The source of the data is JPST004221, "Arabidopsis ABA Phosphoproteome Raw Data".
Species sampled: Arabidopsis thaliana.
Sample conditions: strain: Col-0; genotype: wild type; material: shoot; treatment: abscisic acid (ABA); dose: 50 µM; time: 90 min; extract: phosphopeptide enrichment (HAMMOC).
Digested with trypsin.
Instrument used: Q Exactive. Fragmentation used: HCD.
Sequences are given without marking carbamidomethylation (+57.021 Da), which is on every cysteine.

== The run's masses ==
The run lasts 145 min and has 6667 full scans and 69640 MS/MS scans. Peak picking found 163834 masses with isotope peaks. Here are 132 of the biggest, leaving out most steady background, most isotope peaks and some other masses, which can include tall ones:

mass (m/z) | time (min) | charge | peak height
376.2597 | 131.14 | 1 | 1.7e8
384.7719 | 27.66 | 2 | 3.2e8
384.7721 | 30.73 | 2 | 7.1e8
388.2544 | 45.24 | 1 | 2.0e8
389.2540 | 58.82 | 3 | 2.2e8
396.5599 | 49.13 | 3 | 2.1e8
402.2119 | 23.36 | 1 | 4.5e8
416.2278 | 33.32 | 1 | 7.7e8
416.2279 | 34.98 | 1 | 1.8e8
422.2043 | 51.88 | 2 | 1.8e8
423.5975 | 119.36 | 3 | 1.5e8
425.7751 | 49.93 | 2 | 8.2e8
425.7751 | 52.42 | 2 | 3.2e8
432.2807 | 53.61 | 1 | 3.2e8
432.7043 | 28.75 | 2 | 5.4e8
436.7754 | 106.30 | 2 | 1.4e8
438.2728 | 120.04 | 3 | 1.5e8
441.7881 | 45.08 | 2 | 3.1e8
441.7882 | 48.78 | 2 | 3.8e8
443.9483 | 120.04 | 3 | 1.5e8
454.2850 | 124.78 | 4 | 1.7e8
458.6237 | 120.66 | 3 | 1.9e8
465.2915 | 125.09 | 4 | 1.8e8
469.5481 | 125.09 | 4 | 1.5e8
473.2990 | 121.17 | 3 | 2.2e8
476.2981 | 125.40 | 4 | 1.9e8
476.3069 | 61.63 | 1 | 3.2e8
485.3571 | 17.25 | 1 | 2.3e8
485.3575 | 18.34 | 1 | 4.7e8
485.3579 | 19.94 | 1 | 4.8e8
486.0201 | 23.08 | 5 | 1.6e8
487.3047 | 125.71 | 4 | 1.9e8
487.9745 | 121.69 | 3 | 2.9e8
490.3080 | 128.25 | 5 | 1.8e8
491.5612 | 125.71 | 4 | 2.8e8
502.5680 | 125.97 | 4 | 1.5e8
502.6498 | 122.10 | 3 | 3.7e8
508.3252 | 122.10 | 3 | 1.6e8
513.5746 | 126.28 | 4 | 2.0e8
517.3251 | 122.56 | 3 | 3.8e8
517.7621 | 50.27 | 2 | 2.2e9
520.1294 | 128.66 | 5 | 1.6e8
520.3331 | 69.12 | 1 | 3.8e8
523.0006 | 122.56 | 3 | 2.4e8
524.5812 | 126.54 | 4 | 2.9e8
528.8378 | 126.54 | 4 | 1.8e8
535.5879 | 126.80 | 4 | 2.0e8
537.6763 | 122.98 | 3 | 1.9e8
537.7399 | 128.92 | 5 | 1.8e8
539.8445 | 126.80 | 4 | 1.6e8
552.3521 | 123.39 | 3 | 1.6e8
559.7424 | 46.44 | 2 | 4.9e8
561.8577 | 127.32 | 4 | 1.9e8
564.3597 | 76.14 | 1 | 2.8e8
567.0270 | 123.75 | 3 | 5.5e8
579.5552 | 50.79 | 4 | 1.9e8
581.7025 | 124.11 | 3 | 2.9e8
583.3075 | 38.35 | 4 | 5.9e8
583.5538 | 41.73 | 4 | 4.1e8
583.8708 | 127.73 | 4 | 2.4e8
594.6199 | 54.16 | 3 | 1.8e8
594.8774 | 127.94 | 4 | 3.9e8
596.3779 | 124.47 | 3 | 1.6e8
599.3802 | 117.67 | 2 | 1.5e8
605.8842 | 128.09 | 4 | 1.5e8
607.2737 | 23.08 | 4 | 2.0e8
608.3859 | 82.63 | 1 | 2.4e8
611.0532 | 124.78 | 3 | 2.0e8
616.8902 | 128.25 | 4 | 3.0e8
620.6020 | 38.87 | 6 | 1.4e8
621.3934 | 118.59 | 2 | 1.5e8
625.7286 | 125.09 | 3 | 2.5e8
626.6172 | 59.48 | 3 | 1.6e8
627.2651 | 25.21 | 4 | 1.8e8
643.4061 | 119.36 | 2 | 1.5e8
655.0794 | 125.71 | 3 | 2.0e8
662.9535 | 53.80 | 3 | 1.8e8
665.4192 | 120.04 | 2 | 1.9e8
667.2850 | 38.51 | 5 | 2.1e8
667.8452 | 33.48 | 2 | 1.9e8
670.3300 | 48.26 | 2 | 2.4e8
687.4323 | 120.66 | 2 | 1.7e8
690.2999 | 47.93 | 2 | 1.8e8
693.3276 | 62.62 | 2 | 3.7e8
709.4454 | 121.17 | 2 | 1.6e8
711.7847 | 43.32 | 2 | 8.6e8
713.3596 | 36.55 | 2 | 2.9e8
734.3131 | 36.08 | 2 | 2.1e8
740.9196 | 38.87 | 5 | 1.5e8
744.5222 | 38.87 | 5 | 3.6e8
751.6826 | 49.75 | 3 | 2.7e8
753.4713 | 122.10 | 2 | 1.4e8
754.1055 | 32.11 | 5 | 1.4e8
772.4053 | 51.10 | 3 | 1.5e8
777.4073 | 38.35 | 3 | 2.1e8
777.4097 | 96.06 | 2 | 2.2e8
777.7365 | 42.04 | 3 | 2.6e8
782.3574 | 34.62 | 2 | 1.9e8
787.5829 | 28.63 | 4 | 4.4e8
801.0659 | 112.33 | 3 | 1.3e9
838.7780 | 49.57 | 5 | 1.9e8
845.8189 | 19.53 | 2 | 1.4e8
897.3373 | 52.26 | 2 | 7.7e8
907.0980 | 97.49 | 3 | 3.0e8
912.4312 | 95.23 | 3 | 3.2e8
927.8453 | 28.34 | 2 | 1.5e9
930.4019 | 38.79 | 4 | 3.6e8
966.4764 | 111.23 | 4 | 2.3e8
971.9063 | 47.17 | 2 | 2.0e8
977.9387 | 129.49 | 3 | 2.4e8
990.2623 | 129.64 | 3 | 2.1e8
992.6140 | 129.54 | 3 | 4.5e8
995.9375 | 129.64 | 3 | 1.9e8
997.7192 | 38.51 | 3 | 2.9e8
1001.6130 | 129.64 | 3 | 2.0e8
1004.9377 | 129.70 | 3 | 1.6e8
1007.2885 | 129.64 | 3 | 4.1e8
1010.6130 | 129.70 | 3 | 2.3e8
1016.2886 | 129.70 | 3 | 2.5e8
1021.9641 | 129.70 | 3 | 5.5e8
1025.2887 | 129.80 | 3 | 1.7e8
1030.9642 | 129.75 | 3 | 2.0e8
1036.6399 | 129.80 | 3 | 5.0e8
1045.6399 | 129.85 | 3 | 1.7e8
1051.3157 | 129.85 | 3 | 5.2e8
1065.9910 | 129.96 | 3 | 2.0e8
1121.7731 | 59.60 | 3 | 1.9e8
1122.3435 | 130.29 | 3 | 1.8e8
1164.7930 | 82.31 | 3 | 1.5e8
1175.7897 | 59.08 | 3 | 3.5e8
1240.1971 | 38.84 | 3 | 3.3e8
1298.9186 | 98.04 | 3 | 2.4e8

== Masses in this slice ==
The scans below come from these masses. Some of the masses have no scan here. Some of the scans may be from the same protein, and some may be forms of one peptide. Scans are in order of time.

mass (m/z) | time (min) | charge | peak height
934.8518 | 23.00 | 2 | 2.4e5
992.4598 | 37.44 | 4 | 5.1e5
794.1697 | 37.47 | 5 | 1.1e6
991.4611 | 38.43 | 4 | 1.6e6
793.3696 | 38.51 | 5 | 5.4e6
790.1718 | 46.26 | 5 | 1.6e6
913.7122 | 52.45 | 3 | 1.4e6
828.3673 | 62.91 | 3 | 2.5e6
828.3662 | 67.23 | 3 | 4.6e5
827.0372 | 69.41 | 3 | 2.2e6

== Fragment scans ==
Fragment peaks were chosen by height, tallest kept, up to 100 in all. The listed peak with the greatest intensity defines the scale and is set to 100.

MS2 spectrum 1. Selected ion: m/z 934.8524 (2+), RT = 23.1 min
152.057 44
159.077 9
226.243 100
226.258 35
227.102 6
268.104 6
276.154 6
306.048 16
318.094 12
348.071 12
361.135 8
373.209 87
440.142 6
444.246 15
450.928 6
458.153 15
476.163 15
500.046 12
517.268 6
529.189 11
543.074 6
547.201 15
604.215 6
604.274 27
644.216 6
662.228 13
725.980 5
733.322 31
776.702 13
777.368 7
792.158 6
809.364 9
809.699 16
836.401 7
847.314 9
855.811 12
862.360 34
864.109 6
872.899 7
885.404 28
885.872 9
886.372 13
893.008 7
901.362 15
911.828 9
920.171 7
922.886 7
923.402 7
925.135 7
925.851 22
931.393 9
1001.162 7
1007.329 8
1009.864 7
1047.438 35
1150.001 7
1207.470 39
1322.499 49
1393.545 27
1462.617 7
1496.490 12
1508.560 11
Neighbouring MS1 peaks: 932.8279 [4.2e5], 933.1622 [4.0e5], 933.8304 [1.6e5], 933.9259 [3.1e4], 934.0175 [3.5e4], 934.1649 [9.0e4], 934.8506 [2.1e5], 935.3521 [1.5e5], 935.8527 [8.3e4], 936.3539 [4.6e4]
Leading candidate: ASSDDADCNAEECAPEK
P(correct): 99%
Other contenders: nothing close
Annotated peaks:
159.077: b2
227.102: int(PE)
276.154: y2
318.094: int(SDD)
361.135: b4
373.209: y3
444.246: y4
458.153: b5-18
476.163: b5
529.189: b6-18
547.201: b6
604.274: y5
644.216: b7-18
662.228: b7
733.322: y6
847.314: y15-17(2+)
855.811: y15(2+)
862.360: y7
925.851: precursor-18(2+)
1007.329: b10
1047.438: y9
1207.470: y10
1322.499: y11
1393.545: y12
1496.490: b14
1508.560: y13

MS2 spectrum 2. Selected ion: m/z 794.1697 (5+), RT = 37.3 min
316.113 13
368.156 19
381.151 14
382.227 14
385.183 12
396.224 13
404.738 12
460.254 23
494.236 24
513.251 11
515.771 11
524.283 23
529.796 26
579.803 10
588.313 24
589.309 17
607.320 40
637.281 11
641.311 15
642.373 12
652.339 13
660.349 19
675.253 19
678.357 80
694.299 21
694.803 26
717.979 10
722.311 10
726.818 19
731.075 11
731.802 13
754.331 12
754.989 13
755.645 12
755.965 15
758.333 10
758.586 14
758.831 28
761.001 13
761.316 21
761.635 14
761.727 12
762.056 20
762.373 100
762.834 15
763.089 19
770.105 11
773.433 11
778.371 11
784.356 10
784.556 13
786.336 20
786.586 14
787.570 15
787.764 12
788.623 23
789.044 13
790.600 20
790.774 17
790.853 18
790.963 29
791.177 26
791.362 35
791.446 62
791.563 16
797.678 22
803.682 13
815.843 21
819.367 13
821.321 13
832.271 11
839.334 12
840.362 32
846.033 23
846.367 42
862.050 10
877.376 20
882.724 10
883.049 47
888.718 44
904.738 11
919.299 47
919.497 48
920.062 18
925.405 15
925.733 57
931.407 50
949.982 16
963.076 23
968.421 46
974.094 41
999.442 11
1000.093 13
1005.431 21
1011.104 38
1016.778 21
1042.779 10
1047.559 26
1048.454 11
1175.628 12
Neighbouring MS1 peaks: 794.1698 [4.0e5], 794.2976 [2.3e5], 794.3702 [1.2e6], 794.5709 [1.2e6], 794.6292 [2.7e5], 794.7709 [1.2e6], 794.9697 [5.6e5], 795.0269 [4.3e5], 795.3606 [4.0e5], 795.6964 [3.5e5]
Leading candidate: ENHLLALQQQQQQQQHQQQNENSAM(+15.99)W(+3.99)HQGHGSR
P(correct): 85%
Other contenders: nothing close
Annotated peaks:
381.151: b3
385.183: int(QQQ)
396.224: b7(2+)
460.254: b8(2+)
494.236: b4
513.251: y5
515.771: b9-17(2+)
524.283: b9(2+)
579.803: b10-17(2+)
588.313: b10(2+)
589.309: b5-18
607.320: b5
637.281: y11(2+)
641.311: y6
652.339: b11(2+)
660.349: b6-18
678.357: b6
694.299: y12(2+)
694.803: y12(2+) isotope
717.979: y18(3+)
773.433: b7-18
778.371: y7
791.446: b7
815.843: y14(2+)
846.033: y21(3+)
846.367: y21(3+) isotope
888.718: y22(3+)
919.497: b8
931.407: y23(3+)
974.094: y24(3+)
1016.778: y25(3+)
1047.559: b9
1175.628: b10

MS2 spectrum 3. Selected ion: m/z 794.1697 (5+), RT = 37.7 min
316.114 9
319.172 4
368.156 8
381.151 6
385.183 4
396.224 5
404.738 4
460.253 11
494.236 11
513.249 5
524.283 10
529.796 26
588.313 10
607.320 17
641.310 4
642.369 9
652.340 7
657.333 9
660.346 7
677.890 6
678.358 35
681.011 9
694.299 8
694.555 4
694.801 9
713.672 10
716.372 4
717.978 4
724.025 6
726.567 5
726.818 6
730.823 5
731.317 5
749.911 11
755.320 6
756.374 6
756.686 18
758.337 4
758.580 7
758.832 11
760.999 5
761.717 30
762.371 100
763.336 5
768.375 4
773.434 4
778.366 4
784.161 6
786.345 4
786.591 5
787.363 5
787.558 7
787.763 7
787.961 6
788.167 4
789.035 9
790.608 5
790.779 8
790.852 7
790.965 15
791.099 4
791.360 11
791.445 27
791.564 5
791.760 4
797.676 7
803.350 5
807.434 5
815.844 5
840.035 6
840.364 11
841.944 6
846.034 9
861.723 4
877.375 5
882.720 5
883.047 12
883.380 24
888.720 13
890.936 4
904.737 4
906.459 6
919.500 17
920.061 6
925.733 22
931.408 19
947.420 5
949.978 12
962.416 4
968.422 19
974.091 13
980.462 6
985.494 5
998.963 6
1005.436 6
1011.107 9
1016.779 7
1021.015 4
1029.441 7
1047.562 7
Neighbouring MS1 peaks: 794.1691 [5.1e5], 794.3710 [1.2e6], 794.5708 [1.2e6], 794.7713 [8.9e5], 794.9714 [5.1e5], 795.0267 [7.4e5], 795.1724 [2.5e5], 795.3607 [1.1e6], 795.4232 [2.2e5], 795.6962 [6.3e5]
The same precursor as scan 2 and at about the same time. The peaks in common include that scan's y12(2+), y14(2+), y18(3+), y21(3+), y22(3+), y23(3+), y24(3+) and y25(3+).
Leading candidate: ENHLLALQQQQQQQQHQQQNENSAM(+15.99)W(+3.99)HQGHGSR
P(correct): 80%
Other contenders: nothing close
Annotated peaks:
319.172: y3
381.151: b3
385.183: int(QQQ)
396.224: b7(2+)
460.253: b8(2+)
494.236: b4
513.249: y5
524.283: b9(2+)
588.313: b10(2+)
607.320: b5
641.310: y6
652.340: b11(2+)
660.346: b6-18
678.358: b6
694.299: y12(2+)
694.801: y12(2+) isotope
716.372: b12(2+)
717.978: y18(3+)
773.434: b7-18
778.366: y7
791.445: b7
803.350: y20(3+)
815.844: y14(2+)
846.034: y21(3+)
888.720: y22(3+)
919.500: b8
931.408: y23(3+)
974.091: y24(3+)
1016.779: y25(3+)
1047.562: b9

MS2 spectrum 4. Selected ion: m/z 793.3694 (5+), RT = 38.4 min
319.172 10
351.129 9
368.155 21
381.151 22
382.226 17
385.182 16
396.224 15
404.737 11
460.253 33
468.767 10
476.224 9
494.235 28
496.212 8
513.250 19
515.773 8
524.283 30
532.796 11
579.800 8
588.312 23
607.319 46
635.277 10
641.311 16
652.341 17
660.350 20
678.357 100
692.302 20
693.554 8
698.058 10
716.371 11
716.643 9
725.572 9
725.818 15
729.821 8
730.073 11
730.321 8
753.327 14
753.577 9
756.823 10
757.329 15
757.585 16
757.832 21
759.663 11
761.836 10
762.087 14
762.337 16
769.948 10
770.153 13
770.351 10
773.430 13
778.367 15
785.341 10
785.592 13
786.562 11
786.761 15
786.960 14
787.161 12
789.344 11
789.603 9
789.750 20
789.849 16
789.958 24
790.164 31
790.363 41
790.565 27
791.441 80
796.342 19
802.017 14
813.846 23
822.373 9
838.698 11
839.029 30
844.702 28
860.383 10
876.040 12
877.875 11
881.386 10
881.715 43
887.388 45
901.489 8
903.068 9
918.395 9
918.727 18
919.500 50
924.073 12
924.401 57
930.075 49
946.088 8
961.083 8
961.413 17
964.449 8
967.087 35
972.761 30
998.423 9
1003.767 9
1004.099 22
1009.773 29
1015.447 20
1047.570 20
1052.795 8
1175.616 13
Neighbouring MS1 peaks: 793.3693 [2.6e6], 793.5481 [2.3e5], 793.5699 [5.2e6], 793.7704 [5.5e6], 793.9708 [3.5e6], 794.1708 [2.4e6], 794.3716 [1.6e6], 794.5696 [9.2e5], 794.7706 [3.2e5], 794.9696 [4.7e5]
Compared with scan 2, the neutral mass is about 4.00 Da lighter. Shared peaks include that scan's b8(2+), b9(2+), b10, b10(2+), b11(2+), y5, y6 and y7. Shifted by that mass, divided by the ion's charge: that scan's y11(2+) to 635.277, y12(2+) to 692.302, y14(2+) to 813.846, y18(3+) to 716.643, y21(3+) to 844.702.
Leading candidate: ENHLLALQQQQQQQQHQQQNENSAM(+15.99)WHQGHGSR
P(correct): 99%
Other contenders: nothing close
Annotated peaks:
319.172: y3
381.151: b3
385.182: int(QQQ)
396.224: b7(2+)
460.253: b8(2+)
476.224: b4-18
494.235: b4
513.250: y5
515.773: b9-17(2+)
524.283: b9(2+)
579.800: b10-17(2+)
588.312: b10(2+)
607.319: b5
635.277: y11(2+)
641.311: y6
652.341: b11(2+)
660.350: b6-18
678.357: b6
692.302: y12(2+)
716.371: b12(2+)
716.643: y18(3+)
756.823: y13(2+)
757.329: y13(2+) isotope
757.832: y13(2+) 2nd isotope
773.430: b7-18
778.367: y7
789.958: precursor-17(5+)
790.164: precursor-17(5+) isotope
790.363: precursor-17(5+) 2nd isotope
790.565: precursor-17(5+) 3rd isotope
791.441: b7
802.017: y20(3+)
813.846: y14(2+)
844.702: y21(3+)
877.875: y15(2+)
887.388: y22(3+)
901.489: b8-18
919.500: b8
930.075: y23(3+)
964.449: y8
972.761: y24(3+)
1015.447: y25(3+)
1175.616: b10

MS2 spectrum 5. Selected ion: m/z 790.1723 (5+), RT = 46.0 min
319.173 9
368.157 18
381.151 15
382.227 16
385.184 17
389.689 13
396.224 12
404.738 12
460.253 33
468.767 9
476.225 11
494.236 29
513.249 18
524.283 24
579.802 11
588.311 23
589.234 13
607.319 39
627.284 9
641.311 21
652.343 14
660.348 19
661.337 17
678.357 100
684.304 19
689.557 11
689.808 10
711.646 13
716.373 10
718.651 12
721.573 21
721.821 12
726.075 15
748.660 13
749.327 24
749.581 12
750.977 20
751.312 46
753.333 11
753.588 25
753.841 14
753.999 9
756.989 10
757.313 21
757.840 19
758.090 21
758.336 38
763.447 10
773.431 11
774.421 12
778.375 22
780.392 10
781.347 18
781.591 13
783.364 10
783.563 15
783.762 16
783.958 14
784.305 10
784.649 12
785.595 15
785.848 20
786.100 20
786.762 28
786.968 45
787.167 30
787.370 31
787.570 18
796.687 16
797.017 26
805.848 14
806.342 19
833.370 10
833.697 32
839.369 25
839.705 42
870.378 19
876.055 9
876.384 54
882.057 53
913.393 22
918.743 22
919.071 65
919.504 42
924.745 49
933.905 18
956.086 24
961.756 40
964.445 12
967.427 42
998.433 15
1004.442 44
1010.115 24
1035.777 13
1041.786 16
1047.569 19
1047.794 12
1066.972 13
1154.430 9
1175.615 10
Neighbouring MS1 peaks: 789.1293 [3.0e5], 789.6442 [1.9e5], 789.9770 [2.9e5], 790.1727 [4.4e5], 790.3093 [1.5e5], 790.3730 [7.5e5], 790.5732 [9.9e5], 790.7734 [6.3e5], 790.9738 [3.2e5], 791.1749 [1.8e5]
Relative to scan 4, this peptide measures about 15.99 Da lighter. Recurring here: that scan's b10(2+), b11(2+), b12(2+), y3, y5, y6, y7 and y8. Moved by the same mass, divided by the ion's charge: scan 4's y11(2+) to 627.284, y12(2+) to 684.304, y14(2+) to 805.848, y20(3+) to 796.687, y21(3+) to 839.369.
Leading candidate: ENHLLALQQQQQQQQHQQQNENSAMWHQGHGSR
P(correct): 99%
Other contenders: nothing close
Annotated peaks:
319.173: y3
381.151: b3
385.184: int(QQQ)
389.689: y7(2+)
396.224: b7(2+)
460.253: b8(2+)
476.225: b4-18
494.236: b4
513.249: y5
524.283: b9(2+)
579.802: b10-17(2+)
588.311: b10(2+)
607.319: b5
627.284: y11(2+)
641.311: y6
652.343: b11(2+)
660.348: b6-18
661.337: b6-17
678.357: b6
684.304: y12(2+)
716.373: b12(2+)
753.999: y19(3+)
773.431: b7-18
774.421: b7-17
778.375: y7
786.762: precursor-17(5+)
786.968: precursor-17(5+) isotope
787.167: precursor-17(5+) 2nd isotope
787.370: precursor-17(5+) 3rd isotope
796.687: y20(3+)
797.017: y20(3+) isotope
805.848: y14(2+)
839.369: y21(3+)
839.705: y21(3+) isotope
882.057: y22(3+)
919.504: b8
924.745: y23(3+)
933.905: y16(2+)
964.445: y8
967.427: y24(3+)
1010.115: y25(3+)
1175.615: b10

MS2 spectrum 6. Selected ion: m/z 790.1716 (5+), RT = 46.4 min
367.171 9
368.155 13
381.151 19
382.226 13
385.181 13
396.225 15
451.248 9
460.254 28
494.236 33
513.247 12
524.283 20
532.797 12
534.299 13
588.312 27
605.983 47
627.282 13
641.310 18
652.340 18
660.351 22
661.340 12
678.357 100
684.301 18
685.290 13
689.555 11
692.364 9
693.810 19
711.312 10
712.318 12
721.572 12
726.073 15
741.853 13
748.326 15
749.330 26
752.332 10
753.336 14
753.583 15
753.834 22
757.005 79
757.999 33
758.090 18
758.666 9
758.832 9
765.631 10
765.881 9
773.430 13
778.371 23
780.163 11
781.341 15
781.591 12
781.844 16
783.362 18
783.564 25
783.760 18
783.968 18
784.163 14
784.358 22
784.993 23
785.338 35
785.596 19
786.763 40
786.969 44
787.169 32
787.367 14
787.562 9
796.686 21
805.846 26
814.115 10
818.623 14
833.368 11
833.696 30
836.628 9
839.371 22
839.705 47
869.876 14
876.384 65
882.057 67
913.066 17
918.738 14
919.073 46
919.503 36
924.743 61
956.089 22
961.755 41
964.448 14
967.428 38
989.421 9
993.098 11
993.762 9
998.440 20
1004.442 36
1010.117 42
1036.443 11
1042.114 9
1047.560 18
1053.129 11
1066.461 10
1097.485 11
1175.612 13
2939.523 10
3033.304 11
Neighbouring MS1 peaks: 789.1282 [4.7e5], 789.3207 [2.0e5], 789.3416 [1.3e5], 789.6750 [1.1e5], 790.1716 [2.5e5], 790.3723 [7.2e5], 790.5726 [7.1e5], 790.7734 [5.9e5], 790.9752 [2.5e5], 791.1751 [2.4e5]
Same precursor as scan 5 and at about the same time. The peaks in common include that scan's y12(2+), y14(2+), y20(3+), y21(3+), y22(3+), y23(3+), y24(3+) and y25(3+).
Leading candidate: ENHLLALQQQQQQQQHQQQNENSAMWHQGHGSR
P(correct): 99%
Other contenders: nothing close
Annotated peaks:
381.151: b3
385.181: int(QQQ)
396.225: b7(2+)
451.248: b8-18(2+)
460.254: b8(2+)
494.236: b4
513.247: y5
524.283: b9(2+)
588.312: b10(2+)
627.282: y11(2+)
641.310: y6
652.340: b11(2+)
660.351: b6-18
678.357: b6
684.301: y12(2+)
711.312: y18(3+)
773.430: b7-18
778.371: y7
786.763: precursor-17(5+)
786.969: precursor-17(5+) isotope
787.169: precursor-17(5+) 2nd isotope
787.367: precursor-17(5+) 3rd isotope
796.686: y20(3+)
805.846: y14(2+)
839.371: y21(3+)
839.705: y21(3+) isotope
869.876: y15(2+)
882.057: y22(3+)
919.503: b8
924.743: y23(3+)
964.448: y8
967.428: y24(3+)
989.421: y17-17(2+)
1010.117: y25(3+)
1047.560: b9
1066.461: y18(2+)
1175.612: b10

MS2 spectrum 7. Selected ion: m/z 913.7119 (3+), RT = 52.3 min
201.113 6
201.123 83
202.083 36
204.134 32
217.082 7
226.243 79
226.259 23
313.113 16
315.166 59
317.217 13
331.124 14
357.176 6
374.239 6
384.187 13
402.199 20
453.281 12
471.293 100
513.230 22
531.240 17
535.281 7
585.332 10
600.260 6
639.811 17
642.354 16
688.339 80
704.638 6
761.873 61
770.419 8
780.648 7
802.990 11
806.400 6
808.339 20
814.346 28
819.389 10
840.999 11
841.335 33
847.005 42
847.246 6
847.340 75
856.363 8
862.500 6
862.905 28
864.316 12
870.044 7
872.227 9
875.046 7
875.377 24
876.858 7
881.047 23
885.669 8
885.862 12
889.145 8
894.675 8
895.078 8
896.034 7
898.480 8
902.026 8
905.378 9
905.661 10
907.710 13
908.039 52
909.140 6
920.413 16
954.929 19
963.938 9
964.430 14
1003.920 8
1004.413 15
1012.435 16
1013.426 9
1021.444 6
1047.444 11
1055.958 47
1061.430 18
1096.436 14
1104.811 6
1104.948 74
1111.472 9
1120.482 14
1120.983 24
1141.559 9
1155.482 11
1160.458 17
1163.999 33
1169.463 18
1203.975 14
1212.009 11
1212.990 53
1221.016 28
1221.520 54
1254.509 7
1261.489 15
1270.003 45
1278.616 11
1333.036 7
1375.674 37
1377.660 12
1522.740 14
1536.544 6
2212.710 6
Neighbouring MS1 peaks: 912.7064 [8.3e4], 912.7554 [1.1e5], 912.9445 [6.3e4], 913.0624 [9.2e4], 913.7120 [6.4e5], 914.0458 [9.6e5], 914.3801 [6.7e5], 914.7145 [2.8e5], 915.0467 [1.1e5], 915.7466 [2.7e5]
Leading candidate: SINSESDS(+79.97)DSDFPHENQQGNPGLGK
P(correct): 99%
Other contenders: nothing close
Annotated peaks:
201.123: b2
202.083: int(NS)
204.134: y2
217.082: int(SE)
313.113: int(NSE-18)
315.166: b3
317.217: y3
331.124: int(NSE)
374.239: y4
384.187: b4-18
402.199: b4
471.293: y5
513.230: b5-18
531.240: b5
585.332: y6
600.260: b6-18
639.811: y12(2+)
642.354: y7
688.339: y13(2+)
761.873: y14(2+)
770.419: y8
819.389: y15(2+)
847.005: y23(3+)
847.340: y23(3+) isotope
862.905: y16(2+)
864.316: b15(2+)
881.047: precursor-98(3+)
898.480: y9
907.710: precursor-18(3+)
908.039: precursor-17(3+)
920.413: y17(2+)
954.929: y18-98(2+)
1003.920: y18(2+)
1012.435: y19-98(2+)
1055.958: y20-98(2+)
1061.430: y19(2+)
1096.436: y20-17(2+)
1104.948: y20(2+)
1120.482: y21-98(2+)
1120.983: y21-98(2+) isotope
1141.559: y11
1160.458: y21-18(2+)
1163.999: y22-98(2+)
1169.463: y21(2+)
1203.975: y22-18(2+)
1212.990: y22(2+)
1221.016: y23-98(2+)
1221.520: y23-98(2+) isotope
1261.489: y23-17(2+)
1270.003: y23(2+)
1278.616: y12
1375.674: y13
1522.740: y14

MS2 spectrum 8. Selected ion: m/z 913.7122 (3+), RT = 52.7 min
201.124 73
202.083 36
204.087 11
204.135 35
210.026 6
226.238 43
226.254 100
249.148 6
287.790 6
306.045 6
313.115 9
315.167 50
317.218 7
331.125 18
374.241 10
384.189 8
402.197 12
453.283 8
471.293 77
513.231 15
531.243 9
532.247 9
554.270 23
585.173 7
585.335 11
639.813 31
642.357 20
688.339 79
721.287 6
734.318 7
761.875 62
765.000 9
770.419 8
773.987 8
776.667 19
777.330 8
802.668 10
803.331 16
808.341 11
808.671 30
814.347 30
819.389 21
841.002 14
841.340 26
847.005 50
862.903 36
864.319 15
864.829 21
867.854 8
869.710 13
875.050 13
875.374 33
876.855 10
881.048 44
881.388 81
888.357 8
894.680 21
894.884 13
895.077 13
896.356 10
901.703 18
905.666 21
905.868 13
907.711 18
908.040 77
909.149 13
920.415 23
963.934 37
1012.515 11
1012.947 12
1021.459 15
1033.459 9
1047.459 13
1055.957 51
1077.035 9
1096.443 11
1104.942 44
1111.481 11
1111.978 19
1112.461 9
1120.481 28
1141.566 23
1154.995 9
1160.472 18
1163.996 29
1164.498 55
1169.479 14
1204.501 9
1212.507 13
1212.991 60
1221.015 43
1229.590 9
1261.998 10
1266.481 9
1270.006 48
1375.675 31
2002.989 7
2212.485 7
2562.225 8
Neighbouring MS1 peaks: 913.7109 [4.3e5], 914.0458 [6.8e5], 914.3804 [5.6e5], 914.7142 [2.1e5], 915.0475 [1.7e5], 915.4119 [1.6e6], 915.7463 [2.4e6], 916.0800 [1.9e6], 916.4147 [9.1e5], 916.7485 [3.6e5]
Same precursor as scan 7 and at about the same time. A modification may sit on another residue here, which would move the fragments between the two sites. The peaks in common include that scan's y15(2+), y16(2+), y17(2+), y20(2+), y21(2+), y22(2+), y23(2+) and y23(3+).
Leading candidate: SINSES(+79.97)DSDSDFPHENQQGNPGLGK
P(correct): 95%
Other contenders: nothing close
Annotated peaks:
201.124: b2
202.083: int(NS)
204.135: y2
313.115: int(NSE-18)
315.167: b3
317.218: y3
331.125: int(NSE)
374.241: y4
384.189: b4-18
402.197: b4
471.293: y5
513.231: b5-18
531.243: b5
585.335: y6
639.813: y12(2+)
642.357: y7
688.339: y13(2+)
734.318: int(PHENQQ)
761.875: y14(2+)
770.419: y8
819.389: y15(2+)
847.005: y23(3+)
862.903: y16(2+)
864.319: b15(2+)
881.048: precursor-98(3+)
881.388: precursor-98(3+) isotope
907.711: precursor-18(3+)
908.040: precursor-17(3+)
920.415: y17(2+)
963.934: y18(2+)
1012.515: y10
1012.947: y19-17(2+)
1021.459: y19(2+)
1055.957: y20-98(2+)
1096.443: y20-17(2+)
1104.942: y20(2+)
1120.481: y21-98(2+)
1141.566: y11
1160.472: y21-18(2+)
1163.996: y22-98(2+)
1164.498: y22-98(2+) isotope
1169.479: y21(2+)
1212.991: y22(2+)
1221.015: y23-98(2+)
1266.481: b12-98
1270.006: y23(2+)
1375.675: y13

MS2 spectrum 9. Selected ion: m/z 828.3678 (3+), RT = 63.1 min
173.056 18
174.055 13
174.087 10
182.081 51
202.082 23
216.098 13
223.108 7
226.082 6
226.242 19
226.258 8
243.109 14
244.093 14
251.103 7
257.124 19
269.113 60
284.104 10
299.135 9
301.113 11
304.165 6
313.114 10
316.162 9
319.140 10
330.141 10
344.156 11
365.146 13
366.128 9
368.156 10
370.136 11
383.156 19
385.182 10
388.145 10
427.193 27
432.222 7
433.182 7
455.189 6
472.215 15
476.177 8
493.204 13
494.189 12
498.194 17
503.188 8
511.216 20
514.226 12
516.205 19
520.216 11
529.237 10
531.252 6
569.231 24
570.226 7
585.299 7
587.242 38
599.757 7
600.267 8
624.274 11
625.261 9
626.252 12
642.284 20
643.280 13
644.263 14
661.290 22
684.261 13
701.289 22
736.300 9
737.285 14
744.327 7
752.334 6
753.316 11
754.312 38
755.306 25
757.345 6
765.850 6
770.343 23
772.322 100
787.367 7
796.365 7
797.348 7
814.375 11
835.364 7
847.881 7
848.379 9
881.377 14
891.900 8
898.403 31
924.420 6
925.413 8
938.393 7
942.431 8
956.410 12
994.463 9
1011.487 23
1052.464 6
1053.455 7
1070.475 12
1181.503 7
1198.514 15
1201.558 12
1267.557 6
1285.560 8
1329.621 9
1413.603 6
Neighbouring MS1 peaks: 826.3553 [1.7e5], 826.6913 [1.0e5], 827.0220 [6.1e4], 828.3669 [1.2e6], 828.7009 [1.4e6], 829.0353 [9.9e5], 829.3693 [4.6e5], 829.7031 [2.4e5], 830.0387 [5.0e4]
Leading candidate: DGAGSQAGQPSNQSQQQLW(+3.99)QNSY
P(correct): 90%
Other contenders: nothing close
Annotated peaks:
173.056: b2
174.087: int(SN-28)
182.081: y1
202.082: int(SN)
216.098: a3
226.082: b3-18
243.109: int(NQ)
244.093: b3
251.103: y2-18
257.124: int(QQ)
269.113: y2
299.135: int(PSN)
301.113: b4
304.165: int(LW(+3.99))
319.140: int(W(+3.99)Q)
330.141: int(SNQ)
344.156: int(QSQ)
365.146: y3-18
366.128: y3-17
370.136: b5-18
383.156: y3
385.182: int(QQQ)
388.145: b5
427.193: int(QPSN)
432.222: int(QLW(+3.99))
433.182: int(W(+3.99)QN)
472.215: int(QSQQ)
493.204: y4-18
494.189: y4-17
498.194: b6-18
511.216: y4
514.226: int(PSNQS)
516.205: b6
520.216: int(W(+3.99)QNS)
569.231: b7-18
587.242: b7
626.252: b8-18
642.284: int(PSNQSQ)
644.263: b8
684.261: y5-17
701.289: y5
744.327: a9
754.312: b9-18
772.322: b9
796.365: y6-18
797.348: y6-17
814.375: y6
924.420: y7-18
925.413: y7-17
938.393: b11-18
942.431: y7
956.410: b11
1053.455: y8-17
1198.514: b13
1413.603: b15

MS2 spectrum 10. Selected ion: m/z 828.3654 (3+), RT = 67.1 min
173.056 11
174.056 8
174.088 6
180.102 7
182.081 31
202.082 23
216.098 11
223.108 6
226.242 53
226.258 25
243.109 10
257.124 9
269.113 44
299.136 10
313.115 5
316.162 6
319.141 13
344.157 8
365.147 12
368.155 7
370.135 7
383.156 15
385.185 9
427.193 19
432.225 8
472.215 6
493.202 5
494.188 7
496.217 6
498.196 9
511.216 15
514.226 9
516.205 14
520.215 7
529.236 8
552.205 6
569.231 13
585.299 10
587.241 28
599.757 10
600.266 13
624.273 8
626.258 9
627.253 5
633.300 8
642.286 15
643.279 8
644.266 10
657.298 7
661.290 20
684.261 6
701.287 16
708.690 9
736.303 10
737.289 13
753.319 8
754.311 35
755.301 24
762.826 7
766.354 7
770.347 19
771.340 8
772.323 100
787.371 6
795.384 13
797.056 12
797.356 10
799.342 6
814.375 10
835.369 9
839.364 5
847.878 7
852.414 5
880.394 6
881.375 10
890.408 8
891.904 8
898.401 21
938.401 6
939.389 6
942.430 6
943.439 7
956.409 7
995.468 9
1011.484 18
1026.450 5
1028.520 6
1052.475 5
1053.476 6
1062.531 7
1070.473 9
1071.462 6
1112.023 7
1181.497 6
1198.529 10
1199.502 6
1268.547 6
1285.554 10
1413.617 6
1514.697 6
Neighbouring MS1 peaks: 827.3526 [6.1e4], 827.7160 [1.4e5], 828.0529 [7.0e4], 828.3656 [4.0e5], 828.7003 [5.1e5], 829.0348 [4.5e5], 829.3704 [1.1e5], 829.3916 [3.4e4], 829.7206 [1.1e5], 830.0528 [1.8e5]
The same precursor as scan 9, but 4 min later. Recurring here: scan 9's b11, y1, y2, y3, y4, y5, y6 and y7.
Leading candidate: DGAGSQAGQPSNQSQQQLW(+3.99)QNSY
P(correct): 90%
Other contenders: nothing close
Annotated peaks:
173.056: b2
174.088: int(SN-28)
182.081: y1
202.082: int(SN)
216.098: a3
243.109: int(NQ)
257.124: int(QQ)
269.113: y2
299.136: int(PSN)
319.141: int(W(+3.99)Q)
344.157: int(QSQ)
365.147: y3-18
370.135: b5-18
383.156: y3
385.185: int(QQQ)
427.193: int(QPSN)
432.225: int(QLW(+3.99))
472.215: int(QSQQ)
493.202: y4-18
494.188: y4-17
498.196: b6-18
511.216: y4
514.226: int(PSNQS)
516.205: b6
520.215: int(W(+3.99)QNS)
569.231: b7-18
587.241: b7
626.258: b8-18
642.286: int(PSNQSQ)
644.266: b8
684.261: y5-17
701.287: y5
754.311: b9-18
755.301: b9-17
772.323: b9
797.356: y6-17
814.375: y6
938.401: b11-18
939.389: b11-17
942.430: y7
956.409: b11
1052.475: y8-18
1053.476: y8-17
1268.547: y10-17
1285.554: b14

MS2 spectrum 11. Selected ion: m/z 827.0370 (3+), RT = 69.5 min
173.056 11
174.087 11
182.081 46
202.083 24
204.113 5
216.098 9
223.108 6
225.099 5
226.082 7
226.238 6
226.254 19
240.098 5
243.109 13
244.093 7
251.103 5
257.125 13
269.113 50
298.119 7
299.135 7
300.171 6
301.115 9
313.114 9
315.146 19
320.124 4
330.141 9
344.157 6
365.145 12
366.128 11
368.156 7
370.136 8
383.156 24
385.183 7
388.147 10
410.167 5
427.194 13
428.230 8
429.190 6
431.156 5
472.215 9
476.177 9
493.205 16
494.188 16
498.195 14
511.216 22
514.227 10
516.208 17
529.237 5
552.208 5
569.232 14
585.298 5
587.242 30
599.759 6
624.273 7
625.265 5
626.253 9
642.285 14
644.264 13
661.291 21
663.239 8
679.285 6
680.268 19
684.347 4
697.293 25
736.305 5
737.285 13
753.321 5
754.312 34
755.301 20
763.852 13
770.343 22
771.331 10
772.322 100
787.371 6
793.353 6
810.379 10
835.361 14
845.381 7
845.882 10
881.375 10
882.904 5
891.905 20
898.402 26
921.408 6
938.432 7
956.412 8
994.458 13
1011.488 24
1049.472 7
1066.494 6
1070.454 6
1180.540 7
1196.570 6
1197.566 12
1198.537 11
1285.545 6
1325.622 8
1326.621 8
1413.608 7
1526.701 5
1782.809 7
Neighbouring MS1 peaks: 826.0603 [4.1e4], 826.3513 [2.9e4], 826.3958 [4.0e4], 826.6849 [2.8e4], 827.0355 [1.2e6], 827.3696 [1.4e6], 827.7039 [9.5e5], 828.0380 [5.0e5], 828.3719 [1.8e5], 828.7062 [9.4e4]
Against scan 10, the neutral mass is about 3.99 Da lighter. The peaks in common include that scan's b8, b9, b11, b14, y1, y2, y3 and y4. Moved by the same mass: scan 10's y5 to 697.293, y6 to 810.379, y7 to 938.432.
Leading candidate: DGAGSQAGQPSNQSQQQLWQNSY
P(correct): 99%
Other contenders: nothing close
Annotated peaks:
173.056: b2
174.087: int(SN-28)
182.081: y1
202.083: int(SN)
216.098: a3
226.082: b3-18
243.109: int(NQ)
244.093: b3
251.103: y2-18
257.125: int(QQ)
269.113: y2
299.135: int(PSN)
300.171: int(LW)
301.115: b4
315.146: int(WQ)
330.141: int(SNQ)
344.157: int(QSQ)
365.145: y3-18
366.128: y3-17
370.136: b5-18
383.156: y3
385.183: int(QQQ)
388.147: b5
427.194: int(QPSN)
428.230: int(QLW)
429.190: int(WQN)
472.215: int(QSQQ)
493.205: y4-18
494.188: y4-17
498.195: b6-18
511.216: y4
514.227: int(PSNQS)
516.208: b6
569.232: b7-18
587.242: b7
626.253: b8-18
642.285: int(PSNQSQ)
644.264: b8
679.285: y5-18
680.268: y5-17
697.293: y5
754.312: b9-18
755.301: b9-17
772.322: b9
793.353: y6-17
810.379: y6
921.408: y7-17
938.432: y7
956.412: b11
1049.472: y8-17
1066.494: y8
1070.454: b12
1285.545: b14
1413.608: b15
1782.809: b18

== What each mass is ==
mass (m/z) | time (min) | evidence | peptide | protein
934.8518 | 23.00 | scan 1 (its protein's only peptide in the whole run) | ASSDDADCNAEECAPEK | MPH1 (rests on one peptide)
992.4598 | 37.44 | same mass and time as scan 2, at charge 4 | ENHLLALQQQQQQQQHQQQNENSAM(+15.99)W(+3.99)HQGHGSR | F15D2.28
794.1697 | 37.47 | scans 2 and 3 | ENHLLALQQQQQQQQHQQQNENSAM(+15.99)W(+3.99)HQGHGSR | F15D2.28
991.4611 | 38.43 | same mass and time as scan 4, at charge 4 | ENHLLALQQQQQQQQHQQQNENSAM(+15.99)WHQGHGSR | F15D2.28
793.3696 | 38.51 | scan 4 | ENHLLALQQQQQQQQHQQQNENSAM(+15.99)WHQGHGSR | F15D2.28
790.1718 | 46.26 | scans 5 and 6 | ENHLLALQQQQQQQQHQQQNENSAMWHQGHGSR | F15D2.28
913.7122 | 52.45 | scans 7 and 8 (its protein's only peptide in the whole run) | SINSESDS(+79.97)DSDFPHENQQGNPGLGK | MEX1 (rests on one peptide)
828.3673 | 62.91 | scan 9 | DGAGSQAGQPSNQSQQQLW(+3.99)QNSY | F15D2.28
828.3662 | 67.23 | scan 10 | DGAGSQAGQPSNQSQQQLW(+3.99)QNSY | F15D2.28
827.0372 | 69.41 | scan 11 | DGAGSQAGQPSNQSQQQLWQNSY | F15D2.28

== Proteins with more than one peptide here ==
- Scans 2, 4, 5, 6, 9, 10 and 11: 2 peptides of Uncharacterized protein F15D2.28 (F15D2.28, Q9C7R4). These scans cover residues 732-764 and 836-858 of its 858 residues. Scan 3 may belong here too.